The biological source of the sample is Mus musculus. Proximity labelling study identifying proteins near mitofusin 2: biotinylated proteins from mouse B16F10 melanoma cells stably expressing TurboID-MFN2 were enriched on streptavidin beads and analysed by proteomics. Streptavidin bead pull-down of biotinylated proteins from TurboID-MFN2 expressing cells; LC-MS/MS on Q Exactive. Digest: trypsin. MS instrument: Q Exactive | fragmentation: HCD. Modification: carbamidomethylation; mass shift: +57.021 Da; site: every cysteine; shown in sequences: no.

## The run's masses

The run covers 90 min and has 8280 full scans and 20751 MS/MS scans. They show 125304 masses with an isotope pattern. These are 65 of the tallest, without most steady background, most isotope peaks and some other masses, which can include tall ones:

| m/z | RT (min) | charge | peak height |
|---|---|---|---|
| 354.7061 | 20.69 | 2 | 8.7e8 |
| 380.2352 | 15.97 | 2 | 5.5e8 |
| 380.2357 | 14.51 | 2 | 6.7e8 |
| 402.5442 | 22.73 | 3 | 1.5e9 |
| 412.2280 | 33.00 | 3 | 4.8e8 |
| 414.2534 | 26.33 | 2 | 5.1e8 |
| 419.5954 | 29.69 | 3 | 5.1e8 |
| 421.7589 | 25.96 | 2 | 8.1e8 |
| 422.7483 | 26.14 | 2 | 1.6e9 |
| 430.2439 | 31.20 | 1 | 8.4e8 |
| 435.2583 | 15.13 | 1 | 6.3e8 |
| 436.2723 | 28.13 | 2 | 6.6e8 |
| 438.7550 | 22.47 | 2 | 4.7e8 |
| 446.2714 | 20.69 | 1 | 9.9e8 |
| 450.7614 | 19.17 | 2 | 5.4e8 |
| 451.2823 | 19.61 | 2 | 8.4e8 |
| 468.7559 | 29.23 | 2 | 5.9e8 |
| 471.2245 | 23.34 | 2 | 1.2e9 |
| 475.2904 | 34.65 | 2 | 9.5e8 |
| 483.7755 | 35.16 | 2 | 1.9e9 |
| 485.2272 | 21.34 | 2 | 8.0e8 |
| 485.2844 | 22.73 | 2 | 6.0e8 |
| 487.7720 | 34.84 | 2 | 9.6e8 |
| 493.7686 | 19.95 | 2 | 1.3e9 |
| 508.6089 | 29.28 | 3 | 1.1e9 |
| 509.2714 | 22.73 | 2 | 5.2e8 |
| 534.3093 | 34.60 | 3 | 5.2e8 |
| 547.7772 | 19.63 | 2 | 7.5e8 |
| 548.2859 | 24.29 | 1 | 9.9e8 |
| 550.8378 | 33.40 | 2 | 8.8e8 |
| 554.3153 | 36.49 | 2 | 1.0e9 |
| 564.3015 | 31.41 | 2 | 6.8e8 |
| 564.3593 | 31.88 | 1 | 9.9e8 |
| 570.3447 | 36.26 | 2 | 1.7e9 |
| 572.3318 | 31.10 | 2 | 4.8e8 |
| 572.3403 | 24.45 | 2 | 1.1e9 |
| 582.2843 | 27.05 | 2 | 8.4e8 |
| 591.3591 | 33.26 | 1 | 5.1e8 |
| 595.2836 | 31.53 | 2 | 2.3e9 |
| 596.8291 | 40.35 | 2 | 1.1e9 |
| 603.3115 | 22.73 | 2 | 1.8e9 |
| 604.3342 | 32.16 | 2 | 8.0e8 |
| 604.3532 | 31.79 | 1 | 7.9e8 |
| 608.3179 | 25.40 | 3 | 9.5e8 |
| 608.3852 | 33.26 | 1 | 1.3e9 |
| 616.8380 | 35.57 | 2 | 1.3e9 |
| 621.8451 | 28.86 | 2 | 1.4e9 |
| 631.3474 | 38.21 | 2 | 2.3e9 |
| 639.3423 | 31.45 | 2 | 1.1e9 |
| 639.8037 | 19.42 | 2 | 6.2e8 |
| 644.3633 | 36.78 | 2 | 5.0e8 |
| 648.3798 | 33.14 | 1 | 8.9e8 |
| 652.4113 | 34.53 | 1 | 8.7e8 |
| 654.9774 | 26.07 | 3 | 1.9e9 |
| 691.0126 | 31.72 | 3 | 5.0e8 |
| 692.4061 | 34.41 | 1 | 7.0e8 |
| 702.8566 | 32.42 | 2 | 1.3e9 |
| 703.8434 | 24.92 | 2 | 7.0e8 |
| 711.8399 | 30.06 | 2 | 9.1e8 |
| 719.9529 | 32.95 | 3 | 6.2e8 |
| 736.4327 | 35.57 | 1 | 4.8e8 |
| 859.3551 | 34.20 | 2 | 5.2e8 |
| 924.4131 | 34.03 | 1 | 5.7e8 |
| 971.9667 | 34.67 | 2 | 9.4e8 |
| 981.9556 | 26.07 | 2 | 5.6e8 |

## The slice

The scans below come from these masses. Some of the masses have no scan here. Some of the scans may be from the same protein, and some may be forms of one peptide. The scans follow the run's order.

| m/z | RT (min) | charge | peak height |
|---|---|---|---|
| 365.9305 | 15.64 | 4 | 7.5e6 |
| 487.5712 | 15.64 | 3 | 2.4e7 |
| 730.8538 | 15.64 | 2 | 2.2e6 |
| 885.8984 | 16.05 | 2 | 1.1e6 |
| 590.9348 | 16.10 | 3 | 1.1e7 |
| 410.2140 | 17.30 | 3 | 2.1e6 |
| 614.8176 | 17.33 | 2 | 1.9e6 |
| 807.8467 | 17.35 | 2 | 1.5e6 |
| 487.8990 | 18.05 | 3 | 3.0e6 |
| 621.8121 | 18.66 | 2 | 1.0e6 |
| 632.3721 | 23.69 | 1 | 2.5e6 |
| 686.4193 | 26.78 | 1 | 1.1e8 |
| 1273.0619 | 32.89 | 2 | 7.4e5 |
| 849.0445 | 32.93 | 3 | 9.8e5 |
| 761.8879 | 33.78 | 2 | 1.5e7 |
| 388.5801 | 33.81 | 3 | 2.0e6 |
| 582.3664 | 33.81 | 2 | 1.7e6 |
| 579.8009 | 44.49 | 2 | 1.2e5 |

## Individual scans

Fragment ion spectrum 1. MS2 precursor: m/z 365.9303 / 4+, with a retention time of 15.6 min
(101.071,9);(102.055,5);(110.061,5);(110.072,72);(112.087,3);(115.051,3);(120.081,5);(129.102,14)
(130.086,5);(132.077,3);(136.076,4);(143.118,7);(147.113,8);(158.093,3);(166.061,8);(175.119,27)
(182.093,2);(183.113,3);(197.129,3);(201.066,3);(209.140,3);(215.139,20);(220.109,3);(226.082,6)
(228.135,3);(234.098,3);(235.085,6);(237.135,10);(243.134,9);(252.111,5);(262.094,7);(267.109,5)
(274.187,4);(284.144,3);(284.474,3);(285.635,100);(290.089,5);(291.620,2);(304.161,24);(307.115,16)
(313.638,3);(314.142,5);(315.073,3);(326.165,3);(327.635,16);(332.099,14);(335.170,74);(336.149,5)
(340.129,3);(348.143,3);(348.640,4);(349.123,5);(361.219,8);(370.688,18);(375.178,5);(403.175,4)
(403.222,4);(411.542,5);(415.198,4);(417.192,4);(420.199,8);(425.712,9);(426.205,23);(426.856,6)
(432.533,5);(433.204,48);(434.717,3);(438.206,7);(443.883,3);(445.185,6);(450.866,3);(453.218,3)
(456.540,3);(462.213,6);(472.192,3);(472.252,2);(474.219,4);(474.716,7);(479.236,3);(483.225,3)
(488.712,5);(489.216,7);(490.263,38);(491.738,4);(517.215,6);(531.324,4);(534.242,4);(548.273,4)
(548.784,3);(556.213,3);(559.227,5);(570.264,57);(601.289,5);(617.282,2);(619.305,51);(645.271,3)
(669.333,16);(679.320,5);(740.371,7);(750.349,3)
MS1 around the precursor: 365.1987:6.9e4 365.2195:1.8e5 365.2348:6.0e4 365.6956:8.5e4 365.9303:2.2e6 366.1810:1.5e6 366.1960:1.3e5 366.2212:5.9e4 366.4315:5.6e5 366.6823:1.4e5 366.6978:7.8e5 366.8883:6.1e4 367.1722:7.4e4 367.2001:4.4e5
Assignment: NNHLNQAVHEER [high]
Protein: RalA-binding protein 1 (Ralbp1, Q62172)
Assigned peaks:
101.07: imm(Q)
102.06: imm(E)
110.07: imm(H)
112.09: imm(R-NH3)
158.09: y1-NH3
175.12: y1
209.14: int(VH-CO)
228.14: int(LN)
237.14: int(VH)
252.11: int(NH)
267.11: int(HE)
285.64: y4++
304.16: y2
326.17: y5-H2O++
335.17: y5++
348.14: b3-H2O
349.12: b3-NH3
370.69: y6++
411.54: y10+++
415.20: y3-H2O
425.71: y7-H2O++
426.21: y7-NH3++
433.20: y3
434.72: y7++
462.21: b4-NH3
479.24: b4
483.23: y8-NH3++
491.74: y8++
570.26: y4
669.33: y5
740.37: y6

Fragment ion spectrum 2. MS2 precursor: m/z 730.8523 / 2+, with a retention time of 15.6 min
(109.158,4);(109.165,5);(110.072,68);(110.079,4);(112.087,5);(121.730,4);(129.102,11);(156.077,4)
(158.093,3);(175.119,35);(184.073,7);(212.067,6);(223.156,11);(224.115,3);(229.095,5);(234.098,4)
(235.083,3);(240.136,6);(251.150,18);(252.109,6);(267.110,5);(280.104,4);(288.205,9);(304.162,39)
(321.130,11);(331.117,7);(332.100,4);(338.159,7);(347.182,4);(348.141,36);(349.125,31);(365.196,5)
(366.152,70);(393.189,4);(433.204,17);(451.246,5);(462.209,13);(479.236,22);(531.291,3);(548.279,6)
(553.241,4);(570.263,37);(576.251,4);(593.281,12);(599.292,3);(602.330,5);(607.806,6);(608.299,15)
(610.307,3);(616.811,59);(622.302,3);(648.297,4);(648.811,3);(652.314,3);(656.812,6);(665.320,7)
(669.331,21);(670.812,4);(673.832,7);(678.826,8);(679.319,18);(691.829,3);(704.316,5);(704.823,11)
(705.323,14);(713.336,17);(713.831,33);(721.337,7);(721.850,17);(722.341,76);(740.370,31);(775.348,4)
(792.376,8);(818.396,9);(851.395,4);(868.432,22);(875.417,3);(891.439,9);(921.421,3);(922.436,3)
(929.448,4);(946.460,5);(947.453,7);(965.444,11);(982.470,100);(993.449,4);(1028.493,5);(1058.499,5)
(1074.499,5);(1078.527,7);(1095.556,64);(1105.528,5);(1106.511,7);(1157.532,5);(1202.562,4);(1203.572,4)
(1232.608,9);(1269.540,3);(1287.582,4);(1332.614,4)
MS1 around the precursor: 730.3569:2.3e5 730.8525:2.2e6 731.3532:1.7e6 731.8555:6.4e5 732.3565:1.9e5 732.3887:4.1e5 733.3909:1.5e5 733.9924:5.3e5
Same neutral mass as scan 1, in a different charge state and at about the same time. Shared peaks include scan 1's b4, y1, y2, y3, y4, y5 and y6.
Assignment: NNHLNQAVHEER [high]
Protein: RalA-binding protein 1 (Ralbp1, Q62172)
Assigned peaks:
110.07: imm(H)
112.09: imm(R-NH3)
158.09: y1-NH3
175.12: y1
212.07: b2-NH3
223.16: int(HL-CO)
224.12: int(NH-CO)
229.10: b2
251.15: int(HL)
252.11: int(NH)
267.11: int(HE)
304.16: y2
338.16: a3
348.14: b3-H2O
349.13: b3-NH3
365.20: int(NHL)
366.15: b3
433.20: y3
462.21: b4-NH3
479.24: b4
548.28: y9++
553.24: y4-NH3
570.26: y4
576.25: b5-NH3
593.28: b5
607.81: y10-H2O++
608.30: y10-NH3++
616.81: y10++
665.32: y11-NH3++
669.33: y5
673.83: y11++
704.32: b6-NH3
721.34: b6
721.85: prec-H2O++
722.34: prec-NH3++
740.37: y6
775.35: b7-NH3
792.38: b7
851.40: y7-NH3
868.43: y7
891.44: b8
965.44: y8-NH3
982.47: y8
1028.49: b9
1078.53: y9-NH3
1095.56: y9
1232.61: y10
Likely also present: KEQQQSEANELR, charge 2, m/z 730.36; its peaks: y2 288.21, y4 531.29, y5 602.33, y7 818.40, y8 946.46

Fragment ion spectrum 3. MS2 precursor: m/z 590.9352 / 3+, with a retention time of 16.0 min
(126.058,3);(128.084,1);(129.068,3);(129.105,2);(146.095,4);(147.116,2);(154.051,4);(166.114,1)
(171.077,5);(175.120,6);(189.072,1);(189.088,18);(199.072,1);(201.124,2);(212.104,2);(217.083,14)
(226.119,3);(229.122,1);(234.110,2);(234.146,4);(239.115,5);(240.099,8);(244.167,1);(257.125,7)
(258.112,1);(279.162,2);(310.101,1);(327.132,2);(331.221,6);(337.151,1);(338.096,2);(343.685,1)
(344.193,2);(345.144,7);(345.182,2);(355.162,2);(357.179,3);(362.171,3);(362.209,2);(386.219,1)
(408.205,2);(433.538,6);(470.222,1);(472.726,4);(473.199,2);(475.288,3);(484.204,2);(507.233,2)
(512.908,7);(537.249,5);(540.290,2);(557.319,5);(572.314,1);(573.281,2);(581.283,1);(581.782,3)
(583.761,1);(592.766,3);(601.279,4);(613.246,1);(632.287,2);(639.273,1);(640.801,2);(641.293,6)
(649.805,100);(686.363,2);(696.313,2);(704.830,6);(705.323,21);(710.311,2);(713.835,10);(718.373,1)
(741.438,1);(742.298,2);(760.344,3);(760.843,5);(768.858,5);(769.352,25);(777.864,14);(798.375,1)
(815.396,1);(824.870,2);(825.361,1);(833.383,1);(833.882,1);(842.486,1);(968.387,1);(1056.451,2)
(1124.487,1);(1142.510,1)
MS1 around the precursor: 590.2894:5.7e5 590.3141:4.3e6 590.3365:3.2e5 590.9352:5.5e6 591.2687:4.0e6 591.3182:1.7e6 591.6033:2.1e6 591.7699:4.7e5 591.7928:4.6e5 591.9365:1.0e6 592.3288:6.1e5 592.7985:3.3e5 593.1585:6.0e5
Assignment: SEQQPQEEEEPERR [high]
Protein: RalA-binding protein 1 (Ralbp1, Q62172)
Assigned peaks:
166.11: y2++
175.12: y1
189.09: a2
199.07: b2-H2O
217.08: b2
226.12: int(QP)
240.10: int(EQ-H2O)
257.13: int(QQ)
258.11: int(EQ)
279.16: y4++
327.13: b3-H2O
331.22: y2
337.15: int(PQE-H2O)
343.69: y5++
345.14: b3
355.16: int(PQE)
408.21: y6++
472.73: y7++
473.20: b4
484.20: int(PQEE)
537.25: y8++
540.29: y4-NH3
557.32: y4
592.77: y9-NH3++
601.28: y9++
613.25: int(PQEEE)
640.80: y10-H2O++
641.29: y10-NH3++
649.81: y10++
686.36: y5
704.83: y11-H2O++
705.32: y11-NH3++
713.84: y11++
768.86: y12-H2O++
769.35: y12-NH3++
777.86: y12++
798.38: y6-NH3
815.40: y6
833.38: y13-H2O++
833.88: y13-H2O++ 13C

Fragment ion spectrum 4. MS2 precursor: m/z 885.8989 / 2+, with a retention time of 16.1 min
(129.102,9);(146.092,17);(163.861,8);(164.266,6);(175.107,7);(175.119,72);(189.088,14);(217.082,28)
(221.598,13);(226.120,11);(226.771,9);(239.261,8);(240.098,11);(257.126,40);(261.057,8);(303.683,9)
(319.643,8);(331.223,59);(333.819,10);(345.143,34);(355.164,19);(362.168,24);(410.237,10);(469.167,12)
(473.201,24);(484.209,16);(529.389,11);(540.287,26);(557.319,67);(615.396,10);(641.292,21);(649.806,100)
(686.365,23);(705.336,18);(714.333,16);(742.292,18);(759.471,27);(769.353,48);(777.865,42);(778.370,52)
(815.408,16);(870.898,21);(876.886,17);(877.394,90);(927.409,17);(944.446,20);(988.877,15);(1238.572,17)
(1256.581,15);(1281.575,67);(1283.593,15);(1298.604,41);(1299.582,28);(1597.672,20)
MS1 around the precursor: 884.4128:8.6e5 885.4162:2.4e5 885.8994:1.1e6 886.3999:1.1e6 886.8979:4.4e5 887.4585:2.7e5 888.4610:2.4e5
Same neutral mass as scan 3, at another charge and at about the same time. Recurring here: that scan's b4, y1, y2, y4, y5, y6, y10++ and y12++.
Assignment: SEQQPQEEEEPERR [high]
Protein: RalA-binding protein 1 (Ralbp1, Q62172)
Assigned peaks:
175.12: y1
189.09: a2
217.08: b2
226.12: int(QP)
257.13: int(QQ)
331.22: y2
345.14: b3
355.16: int(PQE)
473.20: b4
484.21: int(PQEE)
540.29: y4-NH3
557.32: y4
641.29: y10-NH3++
649.81: y10++
686.37: y5
742.29: int(PQEEEE)
769.35: y12-NH3++
777.87: y12++
778.37: y12++ 13C
815.41: y6
876.89: prec-H2O++
877.39: prec-NH3++
944.45: y7
1281.58: y10-NH3
1298.60: y10

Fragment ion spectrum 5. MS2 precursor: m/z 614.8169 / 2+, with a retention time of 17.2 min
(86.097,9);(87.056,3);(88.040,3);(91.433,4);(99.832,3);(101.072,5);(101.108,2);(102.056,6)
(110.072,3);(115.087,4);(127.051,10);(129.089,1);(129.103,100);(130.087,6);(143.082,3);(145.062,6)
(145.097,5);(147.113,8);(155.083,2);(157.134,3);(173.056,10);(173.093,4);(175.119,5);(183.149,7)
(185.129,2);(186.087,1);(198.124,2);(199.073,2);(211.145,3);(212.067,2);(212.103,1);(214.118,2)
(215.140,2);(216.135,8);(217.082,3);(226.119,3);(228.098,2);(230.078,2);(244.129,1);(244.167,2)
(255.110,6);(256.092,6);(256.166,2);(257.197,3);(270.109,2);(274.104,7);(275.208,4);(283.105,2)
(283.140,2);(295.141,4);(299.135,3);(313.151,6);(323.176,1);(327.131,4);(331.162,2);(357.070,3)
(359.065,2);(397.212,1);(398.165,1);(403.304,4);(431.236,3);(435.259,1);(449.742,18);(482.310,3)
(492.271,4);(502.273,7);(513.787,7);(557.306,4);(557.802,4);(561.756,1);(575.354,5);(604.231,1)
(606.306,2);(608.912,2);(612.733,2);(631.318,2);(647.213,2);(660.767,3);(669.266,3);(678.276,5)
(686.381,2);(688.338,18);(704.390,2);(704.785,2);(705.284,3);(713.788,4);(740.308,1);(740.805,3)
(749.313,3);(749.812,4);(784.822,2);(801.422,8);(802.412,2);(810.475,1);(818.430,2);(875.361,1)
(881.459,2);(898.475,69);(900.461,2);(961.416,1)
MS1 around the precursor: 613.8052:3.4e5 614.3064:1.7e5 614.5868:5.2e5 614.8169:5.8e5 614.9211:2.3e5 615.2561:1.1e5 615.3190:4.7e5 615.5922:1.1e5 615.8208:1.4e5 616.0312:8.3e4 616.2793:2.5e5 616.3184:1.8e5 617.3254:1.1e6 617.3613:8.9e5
Assignment: DSKPLGEAGAAGR [high]
Protein: Induced myeloid leukemia cell differentiation protein Mcl-1 homolog (Mcl1, P97287)
Assigned peaks:
86.10: imm(L/I)
88.04: a1
101.11: imm(K)
102.06: imm(E)
175.12: y1
313.15: b3-H2O
331.16: b3
397.21: int(PLGE)
431.24: y5
449.74: y10++
502.27: y6
513.79: y11++
557.31: y12++
557.80: y12++ 13C
606.31: prec-NH3++
631.32: y7
688.34: y8
801.42: y9
898.48: y10

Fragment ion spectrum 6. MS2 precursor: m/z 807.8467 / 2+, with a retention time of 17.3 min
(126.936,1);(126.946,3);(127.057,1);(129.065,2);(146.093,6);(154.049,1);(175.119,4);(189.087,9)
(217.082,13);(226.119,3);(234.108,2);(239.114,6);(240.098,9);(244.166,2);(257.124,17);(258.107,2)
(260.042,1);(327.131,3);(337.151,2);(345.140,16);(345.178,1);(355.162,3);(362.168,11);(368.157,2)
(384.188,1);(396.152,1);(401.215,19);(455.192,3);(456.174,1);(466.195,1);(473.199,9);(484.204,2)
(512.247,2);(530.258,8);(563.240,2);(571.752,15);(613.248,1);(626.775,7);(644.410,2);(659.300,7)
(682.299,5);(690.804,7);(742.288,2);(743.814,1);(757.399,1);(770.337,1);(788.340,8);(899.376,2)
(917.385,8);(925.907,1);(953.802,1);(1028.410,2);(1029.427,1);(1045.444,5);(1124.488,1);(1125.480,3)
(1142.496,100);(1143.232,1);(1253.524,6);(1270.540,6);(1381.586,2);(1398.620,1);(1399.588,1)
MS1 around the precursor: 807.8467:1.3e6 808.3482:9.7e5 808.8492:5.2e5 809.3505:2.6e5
Relative to scan 4, this peptide measures about 156.10 Da lighter. Recurring here: scan 4's b2, b3, b4 and y1. Moved by the same mass: scan 4's y4 to 401.22 (y3 here), y5 to 530.26 (y4 here), y6 to 659.30 (y5 here), y7 to 788.34 (y6 here), y10 to 1142.50 (y9 here).
Assignment: SEQQPQEEEEPER [high]
Protein: RalA-binding protein 1 (Ralbp1, Q62172)
Assigned peaks:
175.12: y1
189.09: a2
217.08: b2
226.12: int(QP)
240.10: int(EQ-H2O)
257.12: int(QQ)
258.11: int(EQ)
327.13: b3-H2O
337.15: int(PQE-H2O)
345.14: b3
355.16: int(PQE)
384.19: y3-NH3
401.22: y3
455.19: b4-H2O
456.17: b4-NH3
473.20: b4
484.20: int(PQEE)
512.25: y4-H2O
530.26: y4
563.24: y9-NH3++
571.75: y9++
613.25: int(PQEEE)
626.78: y10-H2O++
659.30: y5
690.80: y11-H2O++
742.29: int(PQEEEE)
770.34: y6-H2O
788.34: y6
899.38: y7-H2O
917.39: y7
1028.41: y8-NH3
1045.44: y8
1124.49: y9-H2O
1125.48: y9-NH3
1142.50: y9
1253.52: y10-NH3
1381.59: y11-NH3
1398.62: y11

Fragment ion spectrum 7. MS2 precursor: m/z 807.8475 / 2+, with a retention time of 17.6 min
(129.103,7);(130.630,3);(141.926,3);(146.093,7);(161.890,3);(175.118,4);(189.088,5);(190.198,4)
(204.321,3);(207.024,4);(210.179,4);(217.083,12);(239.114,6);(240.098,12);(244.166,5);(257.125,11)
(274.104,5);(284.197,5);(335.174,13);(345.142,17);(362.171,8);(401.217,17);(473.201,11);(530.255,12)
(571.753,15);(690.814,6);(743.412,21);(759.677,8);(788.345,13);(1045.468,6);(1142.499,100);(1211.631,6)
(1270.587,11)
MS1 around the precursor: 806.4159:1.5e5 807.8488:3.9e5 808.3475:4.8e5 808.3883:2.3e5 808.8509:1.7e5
The same precursor as scan 6 and at about the same time. Recurring here: scan 6's b3, b4, y1, y3, y4, y6, y9 and y9++.
Assignment: SEQQPQEEEEPER [high]
Protein: RalA-binding protein 1 (Ralbp1, Q62172)
Assigned peaks:
175.12: y1
189.09: a2
217.08: b2
257.13: int(QQ)
345.14: b3
401.22: y3
473.20: b4
530.26: y4
571.75: y9++
690.81: y11-H2O++
788.35: y6
1142.50: y9

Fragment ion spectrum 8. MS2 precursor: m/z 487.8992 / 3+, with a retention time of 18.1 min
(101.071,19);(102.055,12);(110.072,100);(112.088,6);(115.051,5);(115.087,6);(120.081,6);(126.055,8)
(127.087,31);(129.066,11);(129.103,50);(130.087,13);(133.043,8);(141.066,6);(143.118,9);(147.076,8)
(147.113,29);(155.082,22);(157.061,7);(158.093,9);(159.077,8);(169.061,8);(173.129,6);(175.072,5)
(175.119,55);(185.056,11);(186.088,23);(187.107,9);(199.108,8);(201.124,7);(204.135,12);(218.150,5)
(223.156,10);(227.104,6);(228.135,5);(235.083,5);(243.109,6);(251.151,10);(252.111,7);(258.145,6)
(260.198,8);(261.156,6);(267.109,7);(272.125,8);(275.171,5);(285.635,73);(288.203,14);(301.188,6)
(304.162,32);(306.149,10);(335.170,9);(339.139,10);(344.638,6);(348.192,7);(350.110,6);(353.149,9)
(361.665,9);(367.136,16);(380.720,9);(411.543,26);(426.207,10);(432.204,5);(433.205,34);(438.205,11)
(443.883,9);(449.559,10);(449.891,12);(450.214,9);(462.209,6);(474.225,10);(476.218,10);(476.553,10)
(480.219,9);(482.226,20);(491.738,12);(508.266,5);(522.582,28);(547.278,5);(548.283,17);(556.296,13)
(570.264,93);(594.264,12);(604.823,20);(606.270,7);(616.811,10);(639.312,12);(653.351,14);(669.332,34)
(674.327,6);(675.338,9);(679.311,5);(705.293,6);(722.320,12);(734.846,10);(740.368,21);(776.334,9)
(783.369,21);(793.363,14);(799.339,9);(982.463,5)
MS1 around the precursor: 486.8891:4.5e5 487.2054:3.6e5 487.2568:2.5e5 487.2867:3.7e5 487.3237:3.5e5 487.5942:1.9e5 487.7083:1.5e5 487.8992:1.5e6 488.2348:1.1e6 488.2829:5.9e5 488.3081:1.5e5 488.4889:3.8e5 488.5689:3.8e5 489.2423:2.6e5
Against scan 1, this peptide measures about 0.98 Da heavier. Shared peaks include scan 1's y3, y4, y4++, y5, y5++, y6, y8++ and y10+++. Moved by the same mass: that scan's b4 to 480.22.
Assignment: NN(+0.98)HLNQAVHEER [medium] or N(+0.98)NHLNQAVHEER [very low]
The site of the modification is ambiguous.
Protein: RalA-binding protein 1 (Ralbp1, Q62172)
Assigned peaks (first sequence):
101.07: imm(Q)
102.06: imm(E)
110.07: imm(H)
112.09: imm(R-NH3)
158.09: y1-NH3
175.12: y1
223.16: int(HL-CO)
228.14: int(LN)
243.11: int(NQ)
251.15: int(HL)
267.11: int(HE)
285.64: y4++
304.16: y2
335.17: y5++
339.14: a3
350.11: b3-NH3
353.15: b6-NH3++
361.67: b6++
367.14: b3
411.54: y10+++
426.21: y7-NH3++
433.21: y3
438.21: b8-NH3++
462.21: b4-H2O
480.22: b4
482.23: prec-NH3+++
491.74: y8++
548.28: y9++
570.26: y4
594.26: b5
616.81: y10++
669.33: y5
674.33: y11++
705.29: b6-NH3
722.32: b6
740.37: y6
776.33: b7-NH3
793.36: b7
982.46: y8

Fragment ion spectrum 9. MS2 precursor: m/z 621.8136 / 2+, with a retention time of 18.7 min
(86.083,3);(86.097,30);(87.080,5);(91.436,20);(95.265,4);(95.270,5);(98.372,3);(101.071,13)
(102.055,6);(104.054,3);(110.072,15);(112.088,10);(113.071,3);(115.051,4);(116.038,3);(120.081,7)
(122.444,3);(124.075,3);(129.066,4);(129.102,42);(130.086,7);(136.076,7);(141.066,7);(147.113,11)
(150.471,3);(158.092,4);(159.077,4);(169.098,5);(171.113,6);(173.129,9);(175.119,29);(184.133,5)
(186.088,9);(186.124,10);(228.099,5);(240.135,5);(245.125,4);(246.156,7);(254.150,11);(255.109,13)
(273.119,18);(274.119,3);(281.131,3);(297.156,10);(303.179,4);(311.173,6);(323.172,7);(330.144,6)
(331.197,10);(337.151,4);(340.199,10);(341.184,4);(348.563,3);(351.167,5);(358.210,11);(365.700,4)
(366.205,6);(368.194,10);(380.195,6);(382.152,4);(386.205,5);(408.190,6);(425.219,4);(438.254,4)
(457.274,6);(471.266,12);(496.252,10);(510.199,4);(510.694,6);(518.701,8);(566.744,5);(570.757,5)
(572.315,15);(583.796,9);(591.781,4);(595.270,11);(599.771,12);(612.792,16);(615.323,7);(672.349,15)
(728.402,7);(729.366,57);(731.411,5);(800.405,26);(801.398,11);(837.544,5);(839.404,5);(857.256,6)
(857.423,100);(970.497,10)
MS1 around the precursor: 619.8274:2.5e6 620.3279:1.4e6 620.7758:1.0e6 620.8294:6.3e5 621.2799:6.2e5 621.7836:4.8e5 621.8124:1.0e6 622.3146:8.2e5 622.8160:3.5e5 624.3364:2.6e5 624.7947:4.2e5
Assignment: GGASLGAGGGSPAGAR [high]
Protein: Induced myeloid leukemia cell differentiation protein Mcl-1 homolog (Mcl1, P97287)
Assigned peaks:
86.10: imm(L/I)
101.07: int(GA-CO)
112.09: imm(R-NH3)
115.05: b2
129.07: int(GA)
141.07: int(AS-H2O)
158.09: a3
159.08: int(AS)
169.10: int(PA)
171.11: int(LG)
175.12: y1
186.09: b3
245.13: a4
246.16: y2
255.11: b4-H2O
273.12: b4
297.16: int(PAGA)
303.18: y3
358.21: a5
368.19: b5-H2O
386.21: b5
425.22: b6-H2O
471.27: y5
496.25: b7-H2O
615.32: y7
672.35: y8
729.37: y9
800.41: y10
839.40: y11-H2O
857.42: y11
970.50: y12

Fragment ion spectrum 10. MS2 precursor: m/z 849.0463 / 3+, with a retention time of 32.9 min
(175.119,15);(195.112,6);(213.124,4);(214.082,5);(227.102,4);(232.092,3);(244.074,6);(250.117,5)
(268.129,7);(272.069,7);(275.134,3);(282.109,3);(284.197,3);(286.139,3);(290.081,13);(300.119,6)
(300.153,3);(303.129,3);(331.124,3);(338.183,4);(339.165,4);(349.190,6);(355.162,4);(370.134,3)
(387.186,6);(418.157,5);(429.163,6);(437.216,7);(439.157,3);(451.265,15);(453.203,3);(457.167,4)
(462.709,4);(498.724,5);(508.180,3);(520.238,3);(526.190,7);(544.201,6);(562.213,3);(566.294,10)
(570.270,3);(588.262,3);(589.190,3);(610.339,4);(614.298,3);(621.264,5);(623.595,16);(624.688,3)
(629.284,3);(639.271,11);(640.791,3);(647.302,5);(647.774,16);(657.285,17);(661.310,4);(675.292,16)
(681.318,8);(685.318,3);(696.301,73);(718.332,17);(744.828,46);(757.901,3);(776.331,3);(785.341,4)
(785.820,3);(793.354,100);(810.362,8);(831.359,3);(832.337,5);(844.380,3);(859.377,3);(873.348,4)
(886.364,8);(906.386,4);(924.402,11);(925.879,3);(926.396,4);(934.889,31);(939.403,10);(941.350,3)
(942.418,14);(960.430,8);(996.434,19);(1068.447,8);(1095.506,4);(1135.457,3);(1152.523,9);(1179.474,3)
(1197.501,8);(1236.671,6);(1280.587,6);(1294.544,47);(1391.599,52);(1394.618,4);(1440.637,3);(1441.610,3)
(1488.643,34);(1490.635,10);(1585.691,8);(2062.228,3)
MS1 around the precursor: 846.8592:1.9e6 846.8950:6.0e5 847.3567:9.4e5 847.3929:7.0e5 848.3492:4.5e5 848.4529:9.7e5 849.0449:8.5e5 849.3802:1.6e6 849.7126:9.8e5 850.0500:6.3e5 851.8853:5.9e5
Assignment: SSGADGSLPSTPPPPEEEEDDLYR [high]
Protein: Induced myeloid leukemia cell differentiation protein Mcl-1 homolog (Mcl1, P97287)
Assigned peaks:
175.12: y1
195.11: int(PP)
214.08: b3-H2O
227.10: int(PE)
232.09: b3
268.13: int(PST-H2O)
275.13: y4-NH3++
286.14: int(PST)
303.13: b4
331.12: int(SGAD)
338.18: y2
418.16: b5
451.27: y3
457.17: b6-H2O
544.20: b7-H2O
562.21: b7
566.29: y4
647.30: a8
647.77: y10++
657.29: b8-H2O
675.29: b8
681.32: y5
696.30: y11++
744.83: y12++
793.35: y13++
810.36: y6
859.38: b10
939.40: y7
942.42: b11-H2O
960.43: b11
1068.45: y8
1179.47: y9-H2O
1197.50: y9
1294.54: y10
1391.60: y11
1488.64: y12
1585.69: y13

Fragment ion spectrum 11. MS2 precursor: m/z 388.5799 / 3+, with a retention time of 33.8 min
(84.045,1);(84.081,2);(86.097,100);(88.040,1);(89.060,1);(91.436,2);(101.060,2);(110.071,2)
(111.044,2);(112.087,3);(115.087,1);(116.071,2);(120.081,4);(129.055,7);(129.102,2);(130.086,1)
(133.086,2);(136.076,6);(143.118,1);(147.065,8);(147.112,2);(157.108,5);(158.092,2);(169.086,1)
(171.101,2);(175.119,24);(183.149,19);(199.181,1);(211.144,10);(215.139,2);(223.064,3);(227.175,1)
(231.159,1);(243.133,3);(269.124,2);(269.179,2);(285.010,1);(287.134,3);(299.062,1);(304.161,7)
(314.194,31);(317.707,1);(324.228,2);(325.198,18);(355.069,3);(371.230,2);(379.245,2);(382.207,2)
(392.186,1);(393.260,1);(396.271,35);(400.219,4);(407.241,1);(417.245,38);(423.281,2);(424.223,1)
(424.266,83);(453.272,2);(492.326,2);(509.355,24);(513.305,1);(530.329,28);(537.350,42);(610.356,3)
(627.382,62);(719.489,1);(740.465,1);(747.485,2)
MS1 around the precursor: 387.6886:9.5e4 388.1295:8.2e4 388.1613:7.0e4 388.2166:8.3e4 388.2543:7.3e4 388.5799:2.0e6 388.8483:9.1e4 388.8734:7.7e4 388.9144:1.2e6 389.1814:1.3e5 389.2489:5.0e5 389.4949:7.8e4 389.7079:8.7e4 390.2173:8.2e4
Assignment: RPAVLPLLER [high]
Protein: Induced myeloid leukemia cell differentiation protein Mcl-1 homolog (Mcl1, P97287)
Assigned peaks:
84.05: imm(E-H2O)
86.10: imm(L/I)
112.09: imm(R-NH3)
157.11: y1-H2O
158.09: y1-NH3
175.12: y1
183.15: int(LP-CO)
199.18: int(LL-CO)
211.14: int(LP)
215.14: int(LE-CO)
227.18: int(LL)
243.13: int(LE)
269.18: b5++
287.13: y2-NH3
304.16: y2
314.19: y5++
317.71: b6++
324.23: int(LPL)
325.20: b3
396.27: a4
400.22: y3-NH3
407.24: b4-NH3
417.25: y3
424.27: b4
453.27: int(PLLE)
509.36: a5
513.31: y4-NH3
530.33: y4
537.35: b5
610.36: y5-NH3
627.38: y5
719.49: a7
740.47: y6
747.49: b7

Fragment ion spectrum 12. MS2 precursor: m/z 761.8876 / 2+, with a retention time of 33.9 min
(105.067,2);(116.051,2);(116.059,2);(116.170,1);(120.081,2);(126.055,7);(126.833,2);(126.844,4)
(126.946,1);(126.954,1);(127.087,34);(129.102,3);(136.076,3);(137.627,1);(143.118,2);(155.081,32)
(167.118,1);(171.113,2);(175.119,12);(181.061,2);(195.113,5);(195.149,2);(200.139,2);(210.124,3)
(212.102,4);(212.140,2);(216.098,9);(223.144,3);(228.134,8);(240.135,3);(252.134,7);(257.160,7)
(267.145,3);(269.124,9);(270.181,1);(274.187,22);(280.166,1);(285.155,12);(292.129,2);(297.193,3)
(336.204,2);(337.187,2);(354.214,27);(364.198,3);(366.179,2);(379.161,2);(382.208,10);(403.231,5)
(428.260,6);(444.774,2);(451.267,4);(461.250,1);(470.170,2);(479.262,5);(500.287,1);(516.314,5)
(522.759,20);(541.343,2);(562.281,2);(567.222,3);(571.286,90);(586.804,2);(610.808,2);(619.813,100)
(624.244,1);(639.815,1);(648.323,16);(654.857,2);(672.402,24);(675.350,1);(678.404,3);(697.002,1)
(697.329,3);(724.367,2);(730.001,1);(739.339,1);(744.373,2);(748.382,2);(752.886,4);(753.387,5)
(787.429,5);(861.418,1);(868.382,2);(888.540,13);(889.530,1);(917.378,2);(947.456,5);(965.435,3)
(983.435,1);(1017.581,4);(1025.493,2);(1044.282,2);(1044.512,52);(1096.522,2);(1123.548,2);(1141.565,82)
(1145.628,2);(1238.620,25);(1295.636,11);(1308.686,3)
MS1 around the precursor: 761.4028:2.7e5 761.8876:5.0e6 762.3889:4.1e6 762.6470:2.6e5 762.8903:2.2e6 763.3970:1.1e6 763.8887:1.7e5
Assignment: GGIGPPPCDGVLEVR [high]
Protein: RalA-binding protein 1 (Ralbp1, Q62172)
Assigned peaks:
127.09: int(GP-CO)
143.12: int(GI-CO)
155.08: int(GP)
167.12: int(PP-CO)
171.11: int(GI)
175.12: y1
195.11: int(PP)
200.14: a3
210.12: b3-H2O
228.13: b3
252.13: int(GPP)
257.16: y2-NH3
267.15: b4-H2O
270.18: int(GVL)
274.19: y2
285.16: b4
354.21: a5
364.20: b5-H2O
382.21: b5
403.23: y3
451.27: a6
461.25: b6-H2O
470.17: int(PPCD)
479.26: b6
516.31: y4
522.76: y9++
562.28: y10-H2O++
567.22: int(PPPCD)
571.29: y10++
610.81: y11-H2O++
619.81: y11++
624.24: int(PPPCDG)
639.82: y12-NH3++
648.32: y12++
672.40: y6
724.37: y14-H2O++
752.89: prec-H2O++
753.39: prec-H2O++ 13C
787.43: y7
947.46: y8
1044.51: y9
1123.55: y10-H2O
1141.57: y10
1238.62: y11
1295.64: y12

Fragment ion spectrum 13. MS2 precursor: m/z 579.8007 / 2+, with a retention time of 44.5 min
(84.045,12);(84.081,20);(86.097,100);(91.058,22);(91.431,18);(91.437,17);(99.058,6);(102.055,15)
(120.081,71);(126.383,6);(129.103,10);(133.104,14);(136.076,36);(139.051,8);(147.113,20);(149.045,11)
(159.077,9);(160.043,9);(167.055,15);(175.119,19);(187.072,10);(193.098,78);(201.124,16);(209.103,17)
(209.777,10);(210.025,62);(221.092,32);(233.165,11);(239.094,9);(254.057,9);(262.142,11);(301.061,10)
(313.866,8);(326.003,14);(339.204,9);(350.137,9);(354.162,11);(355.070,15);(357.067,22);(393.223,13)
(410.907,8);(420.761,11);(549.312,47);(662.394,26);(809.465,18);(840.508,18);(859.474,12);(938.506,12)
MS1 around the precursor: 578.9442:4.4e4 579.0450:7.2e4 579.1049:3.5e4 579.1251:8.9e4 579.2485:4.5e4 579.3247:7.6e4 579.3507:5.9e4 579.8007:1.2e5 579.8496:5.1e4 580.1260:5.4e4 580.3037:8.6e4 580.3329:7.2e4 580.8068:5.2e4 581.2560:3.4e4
Assignment: GYEFLGVAFR [high]
Protein: F-box/SPRY domain-containing protein 1 (Fbxo45, Q8K3B1)
Assigned peaks:
84.05: imm(E-H2O)
86.10: imm(L/I)
102.06: imm(E)
120.08: imm(F)
136.08: imm(Y)
175.12: y1
193.10: a2
221.09: b2
350.14: b3
393.22: y3
549.31: y5
662.39: y6
809.47: y7
938.51: y8

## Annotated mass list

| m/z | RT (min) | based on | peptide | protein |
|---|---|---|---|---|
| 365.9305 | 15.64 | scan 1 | NNHLNQAVHEER | Ralbp1 |
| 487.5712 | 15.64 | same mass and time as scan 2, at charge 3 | NNHLNQAVHEER | Ralbp1 |
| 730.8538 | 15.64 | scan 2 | NNHLNQAVHEER | Ralbp1 |
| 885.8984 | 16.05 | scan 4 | SEQQPQEEEEPERR | Ralbp1 |
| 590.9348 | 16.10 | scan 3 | SEQQPQEEEEPERR | Ralbp1 |
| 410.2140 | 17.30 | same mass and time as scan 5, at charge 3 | DSKPLGEAGAAGR | Mcl1 |
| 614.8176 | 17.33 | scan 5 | DSKPLGEAGAAGR | Mcl1 |
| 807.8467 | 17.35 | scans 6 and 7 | SEQQPQEEEEPER | Ralbp1 |
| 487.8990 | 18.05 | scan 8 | NN(+0.98)HLNQAVHEER (site uncertain) | Ralbp1 |
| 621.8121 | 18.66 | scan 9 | GGASLGAGGGSPAGAR | Mcl1 |
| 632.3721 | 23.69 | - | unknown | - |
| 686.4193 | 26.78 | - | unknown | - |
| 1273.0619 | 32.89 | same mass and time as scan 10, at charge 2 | SSGADGSLPSTPPPPEEEEDDLYR | Mcl1 |
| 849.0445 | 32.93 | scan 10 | SSGADGSLPSTPPPPEEEEDDLYR | Mcl1 |
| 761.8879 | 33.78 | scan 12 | GGIGPPPCDGVLEVR | Ralbp1 |
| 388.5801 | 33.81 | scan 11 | RPAVLPLLER | Mcl1 |
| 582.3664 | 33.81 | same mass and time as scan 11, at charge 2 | RPAVLPLLER | Mcl1 |
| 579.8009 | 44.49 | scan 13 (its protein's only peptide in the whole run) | GYEFLGVAFR | Fbxo45 (rests on one peptide) |

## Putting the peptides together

- Scans 1, 2, 3, 4, 6, 7, 8 and 12: 4 peptides of RalA-binding protein 1 (Ralbp1, Q62172). These scans cover residues 570-581 and 601-629 of its 648 residues.
- Scans 5, 9, 10 and 11: 4 peptides of Induced myeloid leukemia cell differentiation protein Mcl-1 homolog (Mcl1, P97287). These scans cover residues 17-32, 118-127, 134-157 and 176-188 of its 331 residues.